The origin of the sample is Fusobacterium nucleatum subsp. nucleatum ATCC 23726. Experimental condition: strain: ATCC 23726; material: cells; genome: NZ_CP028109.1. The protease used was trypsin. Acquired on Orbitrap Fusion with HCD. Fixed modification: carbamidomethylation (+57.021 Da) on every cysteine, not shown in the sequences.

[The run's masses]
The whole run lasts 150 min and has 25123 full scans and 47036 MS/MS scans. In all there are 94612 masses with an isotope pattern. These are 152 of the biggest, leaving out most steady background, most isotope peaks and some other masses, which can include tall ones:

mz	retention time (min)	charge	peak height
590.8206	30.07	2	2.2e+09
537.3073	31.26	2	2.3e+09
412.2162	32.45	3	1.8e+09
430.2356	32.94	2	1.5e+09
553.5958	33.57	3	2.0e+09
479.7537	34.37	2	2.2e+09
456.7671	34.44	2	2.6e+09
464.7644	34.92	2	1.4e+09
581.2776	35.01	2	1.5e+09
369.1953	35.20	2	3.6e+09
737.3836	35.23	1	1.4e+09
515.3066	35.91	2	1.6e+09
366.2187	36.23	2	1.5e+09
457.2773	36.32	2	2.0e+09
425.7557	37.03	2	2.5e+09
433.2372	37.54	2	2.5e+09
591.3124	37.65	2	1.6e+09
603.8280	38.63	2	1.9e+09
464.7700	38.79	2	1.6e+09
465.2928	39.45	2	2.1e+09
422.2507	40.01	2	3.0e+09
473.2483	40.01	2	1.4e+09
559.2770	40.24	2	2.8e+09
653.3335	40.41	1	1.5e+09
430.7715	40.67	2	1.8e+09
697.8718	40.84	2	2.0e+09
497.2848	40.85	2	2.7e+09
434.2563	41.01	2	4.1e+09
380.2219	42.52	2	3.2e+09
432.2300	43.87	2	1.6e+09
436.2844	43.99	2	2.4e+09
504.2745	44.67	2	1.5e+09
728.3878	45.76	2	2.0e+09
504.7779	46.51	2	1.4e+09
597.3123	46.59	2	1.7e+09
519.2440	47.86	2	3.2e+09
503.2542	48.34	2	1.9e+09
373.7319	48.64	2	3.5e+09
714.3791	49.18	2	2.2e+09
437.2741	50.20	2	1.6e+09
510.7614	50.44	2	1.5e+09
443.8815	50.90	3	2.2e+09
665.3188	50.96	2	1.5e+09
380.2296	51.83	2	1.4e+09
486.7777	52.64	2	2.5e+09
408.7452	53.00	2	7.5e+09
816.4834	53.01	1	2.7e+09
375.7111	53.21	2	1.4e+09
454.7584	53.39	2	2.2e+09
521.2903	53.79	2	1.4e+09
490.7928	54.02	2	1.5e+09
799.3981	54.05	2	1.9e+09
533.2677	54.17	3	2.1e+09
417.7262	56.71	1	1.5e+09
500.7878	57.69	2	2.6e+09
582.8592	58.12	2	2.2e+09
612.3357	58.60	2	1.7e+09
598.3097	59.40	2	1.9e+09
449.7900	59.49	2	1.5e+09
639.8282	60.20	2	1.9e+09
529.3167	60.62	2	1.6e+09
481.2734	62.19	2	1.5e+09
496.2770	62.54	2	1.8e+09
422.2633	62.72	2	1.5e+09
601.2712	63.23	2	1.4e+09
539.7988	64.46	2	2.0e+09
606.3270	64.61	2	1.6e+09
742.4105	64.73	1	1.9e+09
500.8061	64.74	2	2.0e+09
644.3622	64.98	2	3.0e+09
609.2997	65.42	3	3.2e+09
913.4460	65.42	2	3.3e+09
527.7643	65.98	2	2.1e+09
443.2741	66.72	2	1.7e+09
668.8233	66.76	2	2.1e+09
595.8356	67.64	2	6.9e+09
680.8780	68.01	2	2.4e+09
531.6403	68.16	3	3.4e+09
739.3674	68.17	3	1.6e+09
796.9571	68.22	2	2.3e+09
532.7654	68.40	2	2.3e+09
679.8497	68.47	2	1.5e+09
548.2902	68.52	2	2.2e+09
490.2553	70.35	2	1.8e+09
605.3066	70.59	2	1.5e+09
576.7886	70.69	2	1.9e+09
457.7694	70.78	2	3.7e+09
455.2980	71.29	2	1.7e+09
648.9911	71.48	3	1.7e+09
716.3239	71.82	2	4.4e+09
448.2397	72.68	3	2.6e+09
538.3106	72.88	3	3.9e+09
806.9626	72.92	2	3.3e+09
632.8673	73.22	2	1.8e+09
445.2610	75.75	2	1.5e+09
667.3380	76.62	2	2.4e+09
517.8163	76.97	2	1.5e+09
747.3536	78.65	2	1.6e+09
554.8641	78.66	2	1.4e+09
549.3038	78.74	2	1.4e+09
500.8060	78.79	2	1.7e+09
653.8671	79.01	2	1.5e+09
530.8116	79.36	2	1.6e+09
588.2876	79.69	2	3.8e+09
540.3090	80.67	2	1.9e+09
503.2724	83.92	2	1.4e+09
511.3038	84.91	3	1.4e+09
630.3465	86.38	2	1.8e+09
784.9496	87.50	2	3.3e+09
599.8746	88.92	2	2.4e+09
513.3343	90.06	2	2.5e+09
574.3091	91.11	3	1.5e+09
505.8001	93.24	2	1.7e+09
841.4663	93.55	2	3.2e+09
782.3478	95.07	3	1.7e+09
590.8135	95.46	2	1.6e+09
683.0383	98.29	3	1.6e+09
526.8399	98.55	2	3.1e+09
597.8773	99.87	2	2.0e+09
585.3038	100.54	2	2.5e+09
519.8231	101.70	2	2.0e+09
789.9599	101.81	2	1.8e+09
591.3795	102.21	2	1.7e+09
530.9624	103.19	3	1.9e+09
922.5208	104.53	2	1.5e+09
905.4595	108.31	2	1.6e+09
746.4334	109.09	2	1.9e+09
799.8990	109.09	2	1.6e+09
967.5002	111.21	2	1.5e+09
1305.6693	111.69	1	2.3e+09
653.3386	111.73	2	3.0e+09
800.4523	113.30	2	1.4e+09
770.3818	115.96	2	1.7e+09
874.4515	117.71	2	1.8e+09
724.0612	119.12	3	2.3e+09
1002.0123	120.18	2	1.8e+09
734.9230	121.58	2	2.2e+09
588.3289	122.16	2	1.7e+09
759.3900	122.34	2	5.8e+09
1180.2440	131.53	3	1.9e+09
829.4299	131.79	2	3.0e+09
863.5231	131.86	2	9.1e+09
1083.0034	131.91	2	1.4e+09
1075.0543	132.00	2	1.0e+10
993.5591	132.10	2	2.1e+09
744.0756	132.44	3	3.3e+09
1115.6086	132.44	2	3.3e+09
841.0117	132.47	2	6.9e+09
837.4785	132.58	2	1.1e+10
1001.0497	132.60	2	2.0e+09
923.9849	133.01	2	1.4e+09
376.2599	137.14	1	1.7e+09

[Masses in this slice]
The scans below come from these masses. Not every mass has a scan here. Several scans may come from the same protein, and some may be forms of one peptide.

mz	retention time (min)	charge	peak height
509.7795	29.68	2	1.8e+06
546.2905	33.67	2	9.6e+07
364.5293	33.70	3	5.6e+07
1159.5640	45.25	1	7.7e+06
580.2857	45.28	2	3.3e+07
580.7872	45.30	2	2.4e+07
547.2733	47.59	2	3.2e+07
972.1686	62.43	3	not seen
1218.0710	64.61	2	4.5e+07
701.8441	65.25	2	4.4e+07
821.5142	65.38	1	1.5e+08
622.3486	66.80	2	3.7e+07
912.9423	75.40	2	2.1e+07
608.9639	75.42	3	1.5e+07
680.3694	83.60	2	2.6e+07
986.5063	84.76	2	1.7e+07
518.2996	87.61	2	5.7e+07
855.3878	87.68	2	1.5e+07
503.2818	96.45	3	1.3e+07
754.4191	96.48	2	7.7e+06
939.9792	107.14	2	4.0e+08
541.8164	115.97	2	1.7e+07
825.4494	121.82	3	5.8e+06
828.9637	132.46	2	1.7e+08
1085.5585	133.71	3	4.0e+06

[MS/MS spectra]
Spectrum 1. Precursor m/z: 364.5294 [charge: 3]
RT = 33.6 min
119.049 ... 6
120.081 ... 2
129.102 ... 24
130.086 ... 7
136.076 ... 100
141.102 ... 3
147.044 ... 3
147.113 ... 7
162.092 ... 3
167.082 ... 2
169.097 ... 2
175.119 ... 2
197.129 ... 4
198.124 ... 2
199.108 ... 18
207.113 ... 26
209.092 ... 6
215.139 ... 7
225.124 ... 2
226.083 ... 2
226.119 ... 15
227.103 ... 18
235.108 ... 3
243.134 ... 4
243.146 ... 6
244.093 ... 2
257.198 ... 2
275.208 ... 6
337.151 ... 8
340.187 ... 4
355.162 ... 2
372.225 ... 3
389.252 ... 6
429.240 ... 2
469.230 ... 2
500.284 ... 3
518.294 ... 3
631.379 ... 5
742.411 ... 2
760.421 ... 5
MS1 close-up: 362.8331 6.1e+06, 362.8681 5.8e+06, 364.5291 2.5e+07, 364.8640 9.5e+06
Peptide matches: {"YAPELENKK": "secure"}
Marked peaks: 136.076: immonium Y, 207.113: a2, 129.102: y1-H2O, 199.108: int(PE-CO), 227.103: int(PE), 130.086: y1-NH3, 147.113: y1, 215.139: int(EL-CO), 209.092: int(PE-H2O), 389.252: y3, 243.146: int(NK), 275.208: y2, 631.379: y5, 760.421: y6, 340.187: int(PEL), 243.134: int(EL), 518.294: y4, 141.102: int(AP-CO), 500.284: y4-H2O, 235.108: b2, 372.225: y3-NH3, 225.124: int(EL-H2O), 257.198: y2-H2O, 169.097: int(AP), 742.411: y6-H2O, 429.240: y7^2, 226.083: int(EN-H2O), 244.093: int(EN), 469.230: int(PELE)

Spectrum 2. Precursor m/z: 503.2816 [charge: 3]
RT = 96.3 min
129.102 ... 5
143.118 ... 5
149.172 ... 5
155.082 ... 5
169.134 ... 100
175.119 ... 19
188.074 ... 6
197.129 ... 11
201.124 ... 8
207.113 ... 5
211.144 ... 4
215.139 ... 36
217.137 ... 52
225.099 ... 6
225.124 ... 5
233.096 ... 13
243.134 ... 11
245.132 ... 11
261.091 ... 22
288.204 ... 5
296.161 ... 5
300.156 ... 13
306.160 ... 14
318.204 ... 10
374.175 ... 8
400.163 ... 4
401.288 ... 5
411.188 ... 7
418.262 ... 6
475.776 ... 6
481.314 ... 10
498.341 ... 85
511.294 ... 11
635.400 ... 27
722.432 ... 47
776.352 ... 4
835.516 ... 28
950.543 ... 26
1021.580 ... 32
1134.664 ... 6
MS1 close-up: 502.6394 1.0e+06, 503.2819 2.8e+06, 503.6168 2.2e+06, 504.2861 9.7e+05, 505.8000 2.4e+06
Peptide matches: {"LMELADLSHPLLR": "secure"}
Marked peaks: 498.341: y4, 217.137: a2, 722.432: y6, 215.139: int(EL-CO), 1021.580: y9, 835.516: y7, 635.400: y5, 950.543: y8, 261.091: int(ME), 175.119: y1, 233.096: int(ME-CO), 300.156: int(LAD), 245.132: b2, 243.134: int(EL), 511.294: y9^2, 481.314: y4-NH3, 318.204: y5^2, 201.124: int(LS), 374.175: b3, 475.776: y8^2, 1134.664: y10, 225.099: int(SH), 418.262: y7^2, 225.124: int(EL-H2O), 288.204: y2, 401.288: y3, 211.144: int(PL)

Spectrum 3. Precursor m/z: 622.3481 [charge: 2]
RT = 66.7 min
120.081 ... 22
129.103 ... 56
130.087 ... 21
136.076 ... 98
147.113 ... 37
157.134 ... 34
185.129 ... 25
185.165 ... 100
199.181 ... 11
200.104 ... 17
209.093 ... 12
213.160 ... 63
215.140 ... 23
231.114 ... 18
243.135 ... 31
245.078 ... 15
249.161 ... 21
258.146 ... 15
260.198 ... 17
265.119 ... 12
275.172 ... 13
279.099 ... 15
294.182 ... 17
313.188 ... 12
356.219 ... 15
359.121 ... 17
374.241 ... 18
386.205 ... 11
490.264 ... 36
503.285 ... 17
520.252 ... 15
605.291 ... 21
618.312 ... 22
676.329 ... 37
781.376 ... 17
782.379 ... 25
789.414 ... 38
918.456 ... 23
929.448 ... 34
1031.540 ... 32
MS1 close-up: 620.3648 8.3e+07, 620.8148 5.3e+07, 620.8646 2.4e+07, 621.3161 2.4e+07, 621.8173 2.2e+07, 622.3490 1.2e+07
Peptide matches: {"VILELADSQQK": "secure"}
Marked peaks: 185.165: a2, 213.160: b2, 129.103: y1-H2O, 789.414: y7, 147.113: y1, 676.329: y6, 490.264: y4, 157.134: int(LA-CO), 1031.540: y9, 243.135: int(LE), 185.129: int(LA), 918.456: y8, 215.140: int(LE-CO), 605.291: y5, 130.087: y1-NH3, 356.219: int(ILE), 258.146: y2-NH3, 275.172: y2, 386.205: y3-NH3

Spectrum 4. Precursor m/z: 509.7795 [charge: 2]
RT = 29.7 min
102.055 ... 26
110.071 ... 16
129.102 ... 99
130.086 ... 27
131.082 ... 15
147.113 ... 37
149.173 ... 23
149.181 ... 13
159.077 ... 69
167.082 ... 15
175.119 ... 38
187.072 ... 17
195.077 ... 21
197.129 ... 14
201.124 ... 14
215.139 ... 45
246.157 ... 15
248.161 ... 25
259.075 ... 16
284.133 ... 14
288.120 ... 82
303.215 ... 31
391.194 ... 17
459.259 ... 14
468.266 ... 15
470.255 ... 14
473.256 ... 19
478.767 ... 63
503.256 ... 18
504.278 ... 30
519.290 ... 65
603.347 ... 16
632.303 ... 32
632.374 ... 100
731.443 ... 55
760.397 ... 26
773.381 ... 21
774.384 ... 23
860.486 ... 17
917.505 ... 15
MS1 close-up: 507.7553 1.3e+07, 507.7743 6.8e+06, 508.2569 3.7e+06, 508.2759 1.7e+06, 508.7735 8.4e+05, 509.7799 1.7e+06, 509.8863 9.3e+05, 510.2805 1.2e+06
Peptide matches: {"TGEVLTDRK": "secure"}
Marked peaks: 632.374: y5, 129.102: y1-H2O, 288.120: b3, 159.077: b2, 519.290: y4, 731.443: y6, 215.139: int(LT), 147.113: y1, 303.215: y2, 130.086: y1-NH3, 102.055: immonium E, 860.486: y7, 187.072: int(GE), 917.505: y8, 131.082: a2, 197.129: int(LT-H2O), 459.259: y8^2

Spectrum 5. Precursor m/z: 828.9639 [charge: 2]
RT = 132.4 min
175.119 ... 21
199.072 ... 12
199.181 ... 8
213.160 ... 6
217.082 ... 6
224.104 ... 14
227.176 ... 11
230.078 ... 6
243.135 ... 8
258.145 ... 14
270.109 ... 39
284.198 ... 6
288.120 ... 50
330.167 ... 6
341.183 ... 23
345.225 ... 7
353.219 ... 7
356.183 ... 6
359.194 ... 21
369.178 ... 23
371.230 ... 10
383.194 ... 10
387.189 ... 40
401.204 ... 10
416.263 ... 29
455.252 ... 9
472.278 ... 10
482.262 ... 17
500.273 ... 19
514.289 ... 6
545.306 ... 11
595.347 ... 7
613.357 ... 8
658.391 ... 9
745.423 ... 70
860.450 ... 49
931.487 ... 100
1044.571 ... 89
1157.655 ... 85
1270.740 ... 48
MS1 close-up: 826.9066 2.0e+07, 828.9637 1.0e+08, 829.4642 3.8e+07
Peptide matches: {"ESAVILLADSIEAAVR": "secure"}
Marked peaks: 931.487: y9, 1044.571: y10, 1157.655: y11, 745.423: y7, 288.120: b3, 860.450: y8, 1270.740: y12, 387.189: b4, 270.109: b3-H2O, 416.263: y4, 369.178: b4-H2O, 359.194: a4, 175.119: y1, 500.273: b5, 482.262: b5-H2O, 258.145: int(SAV), 199.072: b2-H2O, 227.176: int(IL), 545.306: y5, 401.204: int(SIEA), 371.230: int(SAVI), 472.278: a5, 658.391: y6, 613.357: b6, 243.135: int(IE), 199.181: int(IL-CO), 345.225: y3, 595.347: b6-H2O, 330.167: int(SIE), 213.160: int(VI), 284.198: int(AVI), 217.082: b2

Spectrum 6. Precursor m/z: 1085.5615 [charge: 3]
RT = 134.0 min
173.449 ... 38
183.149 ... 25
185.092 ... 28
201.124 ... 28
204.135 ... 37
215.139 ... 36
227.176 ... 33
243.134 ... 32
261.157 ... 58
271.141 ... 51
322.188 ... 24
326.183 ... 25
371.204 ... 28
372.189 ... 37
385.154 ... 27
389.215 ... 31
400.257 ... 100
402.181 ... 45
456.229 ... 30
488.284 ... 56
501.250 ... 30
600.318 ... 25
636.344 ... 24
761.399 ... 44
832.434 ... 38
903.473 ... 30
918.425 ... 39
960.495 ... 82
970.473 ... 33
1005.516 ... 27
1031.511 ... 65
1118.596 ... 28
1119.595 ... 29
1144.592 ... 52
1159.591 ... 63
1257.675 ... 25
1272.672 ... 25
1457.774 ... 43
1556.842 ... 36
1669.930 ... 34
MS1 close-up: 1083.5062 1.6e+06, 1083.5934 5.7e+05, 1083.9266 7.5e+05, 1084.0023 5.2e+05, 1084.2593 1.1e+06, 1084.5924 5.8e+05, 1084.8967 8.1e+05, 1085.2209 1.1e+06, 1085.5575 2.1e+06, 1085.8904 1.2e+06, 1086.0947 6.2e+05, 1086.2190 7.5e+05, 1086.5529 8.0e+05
Peptide matches: not identified
Seems to contain ions of: ISKEDVDMIILATTTADYIAQGAACIVQNK, charge 3, m/z 1084.89; its peaks: 201.124: b2, 261.157: y2, 389.215: y3, 488.284: y4, 761.399: y6, 832.434: y7, 903.473: y8, 918.425: b8, 960.495: y9, 1031.511: b9, 1144.592: b10, 1159.591: y11, 1257.675: b11, 1272.672: y12

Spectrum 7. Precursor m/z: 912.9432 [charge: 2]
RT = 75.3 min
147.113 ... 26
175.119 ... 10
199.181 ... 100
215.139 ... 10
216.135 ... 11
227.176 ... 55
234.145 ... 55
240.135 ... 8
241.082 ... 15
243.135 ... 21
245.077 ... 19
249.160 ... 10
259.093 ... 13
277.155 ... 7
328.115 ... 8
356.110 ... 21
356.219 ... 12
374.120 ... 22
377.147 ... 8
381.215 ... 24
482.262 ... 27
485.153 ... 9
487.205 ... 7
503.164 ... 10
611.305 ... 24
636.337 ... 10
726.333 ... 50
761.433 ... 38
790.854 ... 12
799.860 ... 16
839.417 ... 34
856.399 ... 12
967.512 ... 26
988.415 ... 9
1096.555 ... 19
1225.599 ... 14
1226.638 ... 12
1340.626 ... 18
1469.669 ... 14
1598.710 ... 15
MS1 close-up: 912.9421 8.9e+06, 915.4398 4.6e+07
Peptide matches: {"LLEEDEEKIDETFSK": "secure"}
Marked peaks: 199.181: a2, 227.176: b2, 234.145: y2, 726.333: y6, 839.417: y7, 482.262: y4, 147.113: y1, 967.512: y8, 381.215: y3, 611.305: y5, 374.120: int(EED), 356.110: int(EED-H2O), 243.135: int(LE), 1096.555: y9, 245.077: int(ED), 1340.626: y11, 799.860: y13^2, 241.082: int(EE-H2O), 1598.710: y13, 1469.669: y12, 1225.599: y10, 259.093: int(EE), 356.219: b3, 790.854: y13-H2O^2, 856.399: y14^2, 216.135: y2-H2O, 215.139: int(LE-CO), 503.164: int(EEDE), 487.205: int(LEED)

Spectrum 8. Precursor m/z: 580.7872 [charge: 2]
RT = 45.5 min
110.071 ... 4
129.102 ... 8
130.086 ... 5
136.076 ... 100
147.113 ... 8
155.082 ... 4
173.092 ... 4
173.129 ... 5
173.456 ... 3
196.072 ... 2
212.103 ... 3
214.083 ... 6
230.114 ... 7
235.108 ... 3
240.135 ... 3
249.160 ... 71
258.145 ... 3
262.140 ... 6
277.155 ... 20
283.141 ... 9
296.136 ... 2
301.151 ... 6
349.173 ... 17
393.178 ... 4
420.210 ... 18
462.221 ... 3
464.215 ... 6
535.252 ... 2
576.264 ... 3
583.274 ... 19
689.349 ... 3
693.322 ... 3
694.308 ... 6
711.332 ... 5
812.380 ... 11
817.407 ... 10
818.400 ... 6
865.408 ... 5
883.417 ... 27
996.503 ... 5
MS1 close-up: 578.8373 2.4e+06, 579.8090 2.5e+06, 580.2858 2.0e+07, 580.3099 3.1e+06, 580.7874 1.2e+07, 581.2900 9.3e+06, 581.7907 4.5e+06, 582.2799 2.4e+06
Peptide matches: {"YLATQYASDK isolated at M+1": "secure"}
Marked peaks: 136.076: immonium Y, 249.160: a2, 883.417: y8, 277.155: b2, 583.274: y5, 420.210: y4, 349.173: y3, 812.380: y7, 283.141: int(ATQ-H2O), 129.102: y1-H2O, 147.113: y1, 230.114: int(TQ), 464.215: int(ATQY), 694.308: y6-NH3, 262.140: y2, 301.151: int(ATQ), 865.408: y8-H2O, 711.332: y6, 130.086: y1-NH3, 996.503: y9, 155.082: int(AT-H2O), 393.178: int(TQY), 173.092: int(AT), 235.108: int(YA), 212.103: int(TQ-H2O), 693.322: y6-H2O

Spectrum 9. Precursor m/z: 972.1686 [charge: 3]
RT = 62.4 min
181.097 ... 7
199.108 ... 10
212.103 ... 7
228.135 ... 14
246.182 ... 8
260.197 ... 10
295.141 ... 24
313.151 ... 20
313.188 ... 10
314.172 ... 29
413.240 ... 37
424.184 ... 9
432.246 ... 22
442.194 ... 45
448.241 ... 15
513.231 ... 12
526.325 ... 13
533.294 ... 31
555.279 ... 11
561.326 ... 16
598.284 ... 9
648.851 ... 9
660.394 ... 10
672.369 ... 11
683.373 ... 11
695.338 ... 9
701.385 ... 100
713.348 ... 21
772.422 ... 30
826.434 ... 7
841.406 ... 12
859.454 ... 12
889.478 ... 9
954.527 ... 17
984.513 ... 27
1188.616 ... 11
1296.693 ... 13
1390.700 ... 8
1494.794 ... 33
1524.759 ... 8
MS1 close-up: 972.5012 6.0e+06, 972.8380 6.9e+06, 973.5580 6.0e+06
Peptide matches: {"INPTNPESAVNPSVPTPSKPTNPTNNVK": "probable"}
Marked peaks: 1494.794: y14, 984.513: y9, 228.135: b2, 1296.693: y12, 672.369: y6, 889.478: y17^2, 648.851: y12^2, 246.182: y2

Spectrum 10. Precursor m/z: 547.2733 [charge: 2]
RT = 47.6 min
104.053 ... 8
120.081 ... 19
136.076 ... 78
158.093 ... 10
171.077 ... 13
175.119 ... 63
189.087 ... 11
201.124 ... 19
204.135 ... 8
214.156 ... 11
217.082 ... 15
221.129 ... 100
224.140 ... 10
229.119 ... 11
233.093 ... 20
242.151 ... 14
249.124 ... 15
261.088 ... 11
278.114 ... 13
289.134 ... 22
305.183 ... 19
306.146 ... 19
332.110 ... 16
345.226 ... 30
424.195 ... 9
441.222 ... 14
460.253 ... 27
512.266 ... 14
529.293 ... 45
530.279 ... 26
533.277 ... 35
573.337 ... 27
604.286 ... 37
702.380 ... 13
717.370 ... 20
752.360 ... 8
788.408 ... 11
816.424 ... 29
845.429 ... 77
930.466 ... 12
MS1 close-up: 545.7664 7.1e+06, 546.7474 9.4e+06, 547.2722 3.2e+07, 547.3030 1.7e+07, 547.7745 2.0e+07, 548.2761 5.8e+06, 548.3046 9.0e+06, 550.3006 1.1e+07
Peptide matches: {"TFGAIYHER": "secure"}
Marked peaks: 221.129: a2, 136.076: immonium Y, 845.429: y7, 175.119: y1, 604.286: y4, 717.370: y5, 306.146: b3, 120.081: immonium F, 249.124: b2, 441.222: y3, 242.151: int(GAI), 788.408: y6, 158.093: y1-NH3, 424.195: y3-NH3

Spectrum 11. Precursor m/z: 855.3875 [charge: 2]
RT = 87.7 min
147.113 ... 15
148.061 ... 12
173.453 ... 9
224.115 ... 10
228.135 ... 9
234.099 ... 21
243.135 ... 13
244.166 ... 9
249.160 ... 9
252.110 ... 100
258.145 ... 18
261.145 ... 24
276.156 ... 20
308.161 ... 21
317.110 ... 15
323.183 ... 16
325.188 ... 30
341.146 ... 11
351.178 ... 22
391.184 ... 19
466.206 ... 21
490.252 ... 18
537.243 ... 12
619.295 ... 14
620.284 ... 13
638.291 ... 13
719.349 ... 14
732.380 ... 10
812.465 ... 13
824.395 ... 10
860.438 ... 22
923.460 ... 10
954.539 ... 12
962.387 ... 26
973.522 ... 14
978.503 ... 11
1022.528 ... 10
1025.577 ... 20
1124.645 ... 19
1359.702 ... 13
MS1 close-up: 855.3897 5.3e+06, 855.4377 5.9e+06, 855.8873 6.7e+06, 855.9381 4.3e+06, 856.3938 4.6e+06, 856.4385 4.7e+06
Peptide matches: {"NPIPENTGFSNDYLE": "uncertain"}
Marked peaks: 325.188: b3, 261.145: y2, 308.161: b3-NH3, 243.135: y2-H2O, 148.061: y1
Probable co-eluting peptide: GGHVDATVLGALEVDEK, charge 2, m/z 855.44; its peaks: 147.113: y1, 252.110: b3, 276.156: y2, 351.178: b4, 391.184: y3, 466.206: b5, 490.252: y4, 537.243: b6, 619.295: y5, 638.291: b7, 732.380: y6, 860.438: y8, 973.522: y9, 978.503: b11, 1359.702: y13

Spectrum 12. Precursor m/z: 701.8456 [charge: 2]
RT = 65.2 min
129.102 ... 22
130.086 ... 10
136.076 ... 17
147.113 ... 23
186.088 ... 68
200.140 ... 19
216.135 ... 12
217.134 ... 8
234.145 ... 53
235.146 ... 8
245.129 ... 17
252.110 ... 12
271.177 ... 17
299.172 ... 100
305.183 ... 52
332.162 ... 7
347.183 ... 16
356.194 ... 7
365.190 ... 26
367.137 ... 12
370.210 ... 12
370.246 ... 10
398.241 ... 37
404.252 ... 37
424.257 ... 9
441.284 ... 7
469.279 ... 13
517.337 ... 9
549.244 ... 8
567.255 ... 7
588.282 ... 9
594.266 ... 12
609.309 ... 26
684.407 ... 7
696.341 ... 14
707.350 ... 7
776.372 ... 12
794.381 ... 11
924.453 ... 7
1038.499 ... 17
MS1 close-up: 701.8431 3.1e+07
Peptide matches: {"NLHNDISPFMSK": "secure"}
Marked peaks: 234.145: y2, 609.309: y5, 365.190: b3, 147.113: y1, 129.102: y1-H2O, 200.140: a2, 1038.499: b9, 347.183: b3-H2O, 696.341: y6, 216.135: y2-H2O, 776.372: b7-H2O, 594.266: b5, 367.137: int(HND), 794.381: b7, 130.086: y1-NH3, 588.282: y10^2, 332.162: int(SPF), 924.453: y8, 707.350: b6

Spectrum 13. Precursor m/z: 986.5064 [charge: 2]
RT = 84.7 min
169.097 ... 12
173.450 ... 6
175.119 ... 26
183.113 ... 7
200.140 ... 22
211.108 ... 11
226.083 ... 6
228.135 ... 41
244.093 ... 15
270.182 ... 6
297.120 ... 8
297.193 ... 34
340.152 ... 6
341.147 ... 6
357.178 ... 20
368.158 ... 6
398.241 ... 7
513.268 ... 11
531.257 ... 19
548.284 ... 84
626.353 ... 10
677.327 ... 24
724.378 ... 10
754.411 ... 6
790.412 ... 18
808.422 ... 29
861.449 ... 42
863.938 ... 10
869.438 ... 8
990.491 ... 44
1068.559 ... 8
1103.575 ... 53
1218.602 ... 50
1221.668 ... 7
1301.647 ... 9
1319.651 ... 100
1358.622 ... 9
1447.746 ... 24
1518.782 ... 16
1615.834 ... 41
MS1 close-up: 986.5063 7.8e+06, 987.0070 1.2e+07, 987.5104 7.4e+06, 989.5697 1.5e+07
Peptide matches: {"INEPAKTDIEALEPFER": "secure"}
Marked peaks: 1319.651: y11, 548.284: y4, 1103.575: y9, 1218.602: y10, 990.491: y8, 861.449: y7, 228.135: b2, 1615.834: y14, 297.193: int(PAK), 808.422: y14^2, 175.119: y1, 677.327: y5, 1447.746: y12, 200.140: a2, 357.178: b3, 531.257: y4-NH3, 790.412: y6, 1518.782: y13, 244.093: int(NE), 169.097: int(PA), 211.108: b2-NH3, 513.268: int(PAKTD), 724.378: y12^2, 863.938: y15-H2O^2, 626.353: int(PAKTDI), 1301.647: y11-H2O, 869.438: b8, 398.241: int(PAKT), 226.083: int(NE-H2O), 340.152: b3-NH3, 341.147: int(NEP), 754.411: b7

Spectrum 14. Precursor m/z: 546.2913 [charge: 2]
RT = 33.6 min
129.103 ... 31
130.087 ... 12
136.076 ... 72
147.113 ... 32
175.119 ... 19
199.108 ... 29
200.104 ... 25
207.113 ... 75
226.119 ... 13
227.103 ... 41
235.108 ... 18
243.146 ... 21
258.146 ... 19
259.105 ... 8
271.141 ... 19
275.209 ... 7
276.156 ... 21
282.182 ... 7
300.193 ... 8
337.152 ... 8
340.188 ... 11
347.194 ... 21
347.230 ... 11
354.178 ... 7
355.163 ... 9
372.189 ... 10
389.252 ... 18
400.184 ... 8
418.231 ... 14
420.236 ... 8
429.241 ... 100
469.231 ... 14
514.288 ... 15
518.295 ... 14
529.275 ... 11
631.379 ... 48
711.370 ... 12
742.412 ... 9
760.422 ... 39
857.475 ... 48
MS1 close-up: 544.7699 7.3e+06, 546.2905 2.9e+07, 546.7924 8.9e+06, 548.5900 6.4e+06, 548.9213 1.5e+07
Same neutral mass as scan 1, in a different charge state and at about the same time. Recurring here: that scan's b2, y1, y2, y3, y4, y5, y6 and y7^2.
Peptide matches: {"YAPELENKK": "secure"}
Marked peaks: 429.241: y7^2, 207.113: a2, 136.076: immonium Y, 631.379: y5, 857.475: y7, 227.103: int(PE), 760.422: y6, 147.113: y1, 129.103: y1-H2O, 199.108: int(PE-CO), 243.146: int(NK), 235.108: b2, 389.252: y3, 469.231: int(PELE), 518.295: y4, 711.370: int(PELENK), 130.087: y1-NH3, 340.188: int(PEL), 372.189: int(ENK), 742.412: y6-H2O, 420.236: y7-H2O^2, 354.178: int(ENK-H2O), 275.209: y2

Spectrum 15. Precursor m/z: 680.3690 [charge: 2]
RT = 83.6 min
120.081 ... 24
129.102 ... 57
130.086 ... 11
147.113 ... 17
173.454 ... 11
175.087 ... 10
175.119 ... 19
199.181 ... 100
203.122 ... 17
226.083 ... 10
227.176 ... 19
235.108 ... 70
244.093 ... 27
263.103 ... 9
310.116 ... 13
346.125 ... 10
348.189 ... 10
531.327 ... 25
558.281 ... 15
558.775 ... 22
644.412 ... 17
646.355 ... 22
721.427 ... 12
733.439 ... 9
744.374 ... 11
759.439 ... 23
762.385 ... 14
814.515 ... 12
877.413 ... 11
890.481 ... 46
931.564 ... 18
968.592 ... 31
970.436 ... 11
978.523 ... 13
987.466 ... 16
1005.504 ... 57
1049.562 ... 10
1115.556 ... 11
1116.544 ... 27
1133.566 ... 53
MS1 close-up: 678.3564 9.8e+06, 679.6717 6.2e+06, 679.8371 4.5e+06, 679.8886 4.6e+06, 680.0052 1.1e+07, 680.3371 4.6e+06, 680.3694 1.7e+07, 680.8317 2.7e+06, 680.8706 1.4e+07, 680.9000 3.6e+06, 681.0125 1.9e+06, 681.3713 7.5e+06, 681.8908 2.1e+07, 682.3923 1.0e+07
Peptide matches: {"LIQDMIDRLDK": "uncertain", "IIQDMIDRLDK": "uncertain"}
Marked peaks (best match): 199.181: a2, 1005.504: y8, 129.102: y1-H2O, 1133.566: y9, 890.481: y7, 1116.544: y9-NH3, 244.093: int(QD), 531.327: y4, 759.439: y6, 646.355: y5, 558.775: y9-NH3^2, 227.176: b2, 147.113: y1, 558.281: y9-H2O^2, 130.086: y1-NH3, 1115.556: y9-H2O

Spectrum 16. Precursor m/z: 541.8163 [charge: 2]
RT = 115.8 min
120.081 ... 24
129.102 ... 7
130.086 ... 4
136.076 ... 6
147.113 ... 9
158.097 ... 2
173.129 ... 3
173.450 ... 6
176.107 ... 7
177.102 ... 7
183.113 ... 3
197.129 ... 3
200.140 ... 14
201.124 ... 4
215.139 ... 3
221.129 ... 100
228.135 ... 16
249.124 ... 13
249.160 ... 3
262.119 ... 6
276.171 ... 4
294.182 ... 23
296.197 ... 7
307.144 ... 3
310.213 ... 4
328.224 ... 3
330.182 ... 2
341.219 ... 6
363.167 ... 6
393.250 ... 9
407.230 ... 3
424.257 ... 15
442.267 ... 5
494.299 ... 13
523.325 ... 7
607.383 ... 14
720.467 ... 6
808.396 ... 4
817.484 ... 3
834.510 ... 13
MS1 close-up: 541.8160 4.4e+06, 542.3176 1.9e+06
Peptide matches: {"TFNILTVFK": "secure"}
Marked peaks: 221.129: a2, 120.081: immonium F, 294.182: y2, 228.135: int(NI), 607.383: y5, 200.140: int(NI-CO), 494.299: y4, 834.510: y7, 249.124: b2, 147.113: y1, 393.250: y3, 129.102: y1-H2O, 363.167: b3, 720.467: y6, 262.119: int(FN), 341.219: int(NIL), 442.267: int(NILT), 201.124: int(TV), 310.213: int(ILT-H2O), 130.086: y1-NH3, 276.171: y2-H2O, 173.129: int(TV-CO), 215.139: int(LT), 183.113: int(TV-H2O), 328.224: int(ILT), 197.129: int(LT-H2O), 817.484: y7-NH3

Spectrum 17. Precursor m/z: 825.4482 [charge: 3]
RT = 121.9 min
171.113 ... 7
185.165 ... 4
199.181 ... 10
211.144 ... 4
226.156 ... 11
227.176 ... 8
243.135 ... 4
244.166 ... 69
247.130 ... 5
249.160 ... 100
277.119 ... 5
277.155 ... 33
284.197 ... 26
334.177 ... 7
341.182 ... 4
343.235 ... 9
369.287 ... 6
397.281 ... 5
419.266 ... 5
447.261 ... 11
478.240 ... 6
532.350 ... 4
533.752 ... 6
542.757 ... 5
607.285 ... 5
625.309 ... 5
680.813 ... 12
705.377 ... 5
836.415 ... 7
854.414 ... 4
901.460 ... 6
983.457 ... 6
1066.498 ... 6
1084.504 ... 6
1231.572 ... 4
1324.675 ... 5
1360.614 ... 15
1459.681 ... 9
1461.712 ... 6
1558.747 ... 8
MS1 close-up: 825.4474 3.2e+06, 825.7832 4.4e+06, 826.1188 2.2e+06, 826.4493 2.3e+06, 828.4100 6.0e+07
Peptide matches: {"YILGILPTAAHFTQETFEVVPK": "probable"}
Marked peaks: 249.160: a2, 244.166: y2, 277.155: b2, 284.197: int(ILG), 226.156: y2-H2O, 447.261: b4, 199.181: int(IL-CO), 343.235: y3, 227.176: int(IL), 171.113: int(LG), 901.460: y16^2, 478.240: int(PTAAH), 419.266: a4, 397.281: int(ILGI), 625.309: int(PTAAHF), 1324.675: y11, 277.119: int(FE), 341.182: int(PTAA), 211.144: int(LP)

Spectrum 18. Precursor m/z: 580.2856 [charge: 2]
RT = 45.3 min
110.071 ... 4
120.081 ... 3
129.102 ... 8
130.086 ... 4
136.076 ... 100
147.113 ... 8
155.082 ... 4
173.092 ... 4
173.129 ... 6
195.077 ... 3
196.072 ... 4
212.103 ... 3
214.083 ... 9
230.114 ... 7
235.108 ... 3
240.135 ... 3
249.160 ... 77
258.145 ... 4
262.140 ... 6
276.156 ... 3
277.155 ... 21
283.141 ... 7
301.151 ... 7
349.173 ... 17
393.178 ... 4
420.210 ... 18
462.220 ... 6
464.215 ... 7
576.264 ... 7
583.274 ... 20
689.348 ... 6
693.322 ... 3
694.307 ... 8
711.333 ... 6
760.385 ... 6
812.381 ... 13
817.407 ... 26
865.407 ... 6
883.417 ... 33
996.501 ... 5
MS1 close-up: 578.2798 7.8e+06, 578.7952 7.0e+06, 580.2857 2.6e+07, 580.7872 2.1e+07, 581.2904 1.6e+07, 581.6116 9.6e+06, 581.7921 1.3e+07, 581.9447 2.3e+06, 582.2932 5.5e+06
Peptide matches: {"YLATQYASDK": "secure"}
Marked peaks: 136.076: immonium Y, 249.160: a2, 883.417: y8, 277.155: b2, 583.274: y5, 420.210: y4, 349.173: y3, 812.381: y7, 694.307: y6-NH3, 129.102: y1-H2O, 147.113: y1, 283.141: int(ATQ-H2O), 230.114: int(TQ), 301.151: int(ATQ), 464.215: int(ATQY), 262.140: y2, 865.407: y8-H2O, 711.333: y6, 996.501: y9, 393.178: int(TQY), 130.086: y1-NH3, 155.082: int(AT-H2O), 173.092: int(AT), 212.103: int(TQ-H2O), 235.108: int(YA), 693.322: y6-H2O

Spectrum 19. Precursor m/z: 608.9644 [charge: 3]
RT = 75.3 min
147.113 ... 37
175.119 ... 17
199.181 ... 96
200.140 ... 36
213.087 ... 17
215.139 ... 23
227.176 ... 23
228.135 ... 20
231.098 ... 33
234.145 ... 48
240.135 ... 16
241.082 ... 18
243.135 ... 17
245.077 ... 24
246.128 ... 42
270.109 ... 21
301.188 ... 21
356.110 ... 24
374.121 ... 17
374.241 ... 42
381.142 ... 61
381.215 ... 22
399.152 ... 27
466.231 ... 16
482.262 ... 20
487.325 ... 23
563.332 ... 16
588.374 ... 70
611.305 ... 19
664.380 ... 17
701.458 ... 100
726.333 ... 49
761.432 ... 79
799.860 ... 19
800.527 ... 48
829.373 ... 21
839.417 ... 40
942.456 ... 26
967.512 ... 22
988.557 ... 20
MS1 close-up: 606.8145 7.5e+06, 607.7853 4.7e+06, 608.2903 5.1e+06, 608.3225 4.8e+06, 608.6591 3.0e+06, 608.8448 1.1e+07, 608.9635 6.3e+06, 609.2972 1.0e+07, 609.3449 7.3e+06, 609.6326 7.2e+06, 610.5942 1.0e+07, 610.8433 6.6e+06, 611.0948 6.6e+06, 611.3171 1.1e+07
Same neutral mass as scan 7, in a different charge state and at about the same time. The peaks in common include scan 7's y2, y3, y4, y5, y6, y7, y8 and y13^2.
Peptide matches: {"LLEEDEEKIDETFSK": "secure"}
Marked peaks: 199.181: a2, 726.333: y6, 234.145: y2, 839.417: y7, 147.113: y1, 356.110: int(EED-H2O), 227.176: b2, 967.512: y8, 381.215: y3, 482.262: y4, 611.305: y5, 799.860: y13^2, 374.121: int(EED)

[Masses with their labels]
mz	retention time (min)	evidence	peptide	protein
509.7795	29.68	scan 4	TGEVLTDRK	7TM-HD extracellular (D5RBJ7)
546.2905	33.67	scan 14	YAPELENKK	NMT1/THI5-like protein (D5RB01)
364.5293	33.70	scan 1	YAPELENKK	NMT1/THI5-like protein (D5RB01)
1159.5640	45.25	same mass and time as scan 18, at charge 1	YLATQYASDK	NMT1/THI5-like protein (D5RB01)
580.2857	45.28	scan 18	YLATQYASDK	NMT1/THI5-like protein (D5RB01)
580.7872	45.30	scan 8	YLATQYASDK isolated at M+1	NMT1/THI5-like protein (D5RB01)
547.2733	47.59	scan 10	TFGAIYHER	7TM-HD extracellular (D5RBJ7)
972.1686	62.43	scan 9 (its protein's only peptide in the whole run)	INPTNPESAVNPSVPTPSKPTNPTNNVK	Peptidase S8/S53 domain-containing protein (D5RA65) (rests on one peptide)
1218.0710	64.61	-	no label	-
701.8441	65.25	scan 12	NLHNDISPFMSK	7TM-HD extracellular (D5RBJ7)
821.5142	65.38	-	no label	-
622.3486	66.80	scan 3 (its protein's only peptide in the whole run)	VILELADSQQK	rimM (rests on one peptide)
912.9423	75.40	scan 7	LLEEDEEKIDETFSK	7TM-HD extracellular (D5RBJ7)
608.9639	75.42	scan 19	LLEEDEEKIDETFSK	7TM-HD extracellular (D5RBJ7)
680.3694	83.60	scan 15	LIQDMIDRLDK (I or L uncertain)	7TM-HD extracellular (D5RBJ7)
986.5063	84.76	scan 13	INEPAKTDIEALEPFER	7TM-HD extracellular (D5RBJ7)
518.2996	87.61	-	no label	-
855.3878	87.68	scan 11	NPIPENTGFSNDYLE (uncertain)	NMT1/THI5-like protein (D5RB01), if the peptide is right
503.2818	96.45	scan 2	LMELADLSHPLLR	7TM-HD extracellular (D5RBJ7)
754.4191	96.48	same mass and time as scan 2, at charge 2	LMELADLSHPLLR	7TM-HD extracellular (D5RBJ7)
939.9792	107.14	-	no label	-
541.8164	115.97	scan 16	TFNILTVFK	7TM-HD extracellular (D5RBJ7)
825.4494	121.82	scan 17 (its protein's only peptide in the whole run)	YILGILPTAAHFTQETFEVVPK	nikD3 (rests on one peptide)
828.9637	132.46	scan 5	ESAVILLADSIEAAVR	7TM-HD extracellular (D5RBJ7)
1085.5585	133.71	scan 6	no label	-

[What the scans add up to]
- Scans 1, 8, 14 and 18: 2 peptides of NMT1/THI5-like protein (HMPREF0397_0386, D5RB01). These scans cover residues 268-276 and 285-294 of its 334 residues. Scan 11 may belong here too.
- Scans 2, 4, 5, 7, 10, 12, 13, 15, 16 and 19: 9 peptides of 7TM-HD extracellular (HMPREF0397_0582, D5RBJ7). These scans cover residues 95-105, 160-174, 196-212, 257-265, 461-482, 543-554, 620-635 and 682-690 of its 697 residues.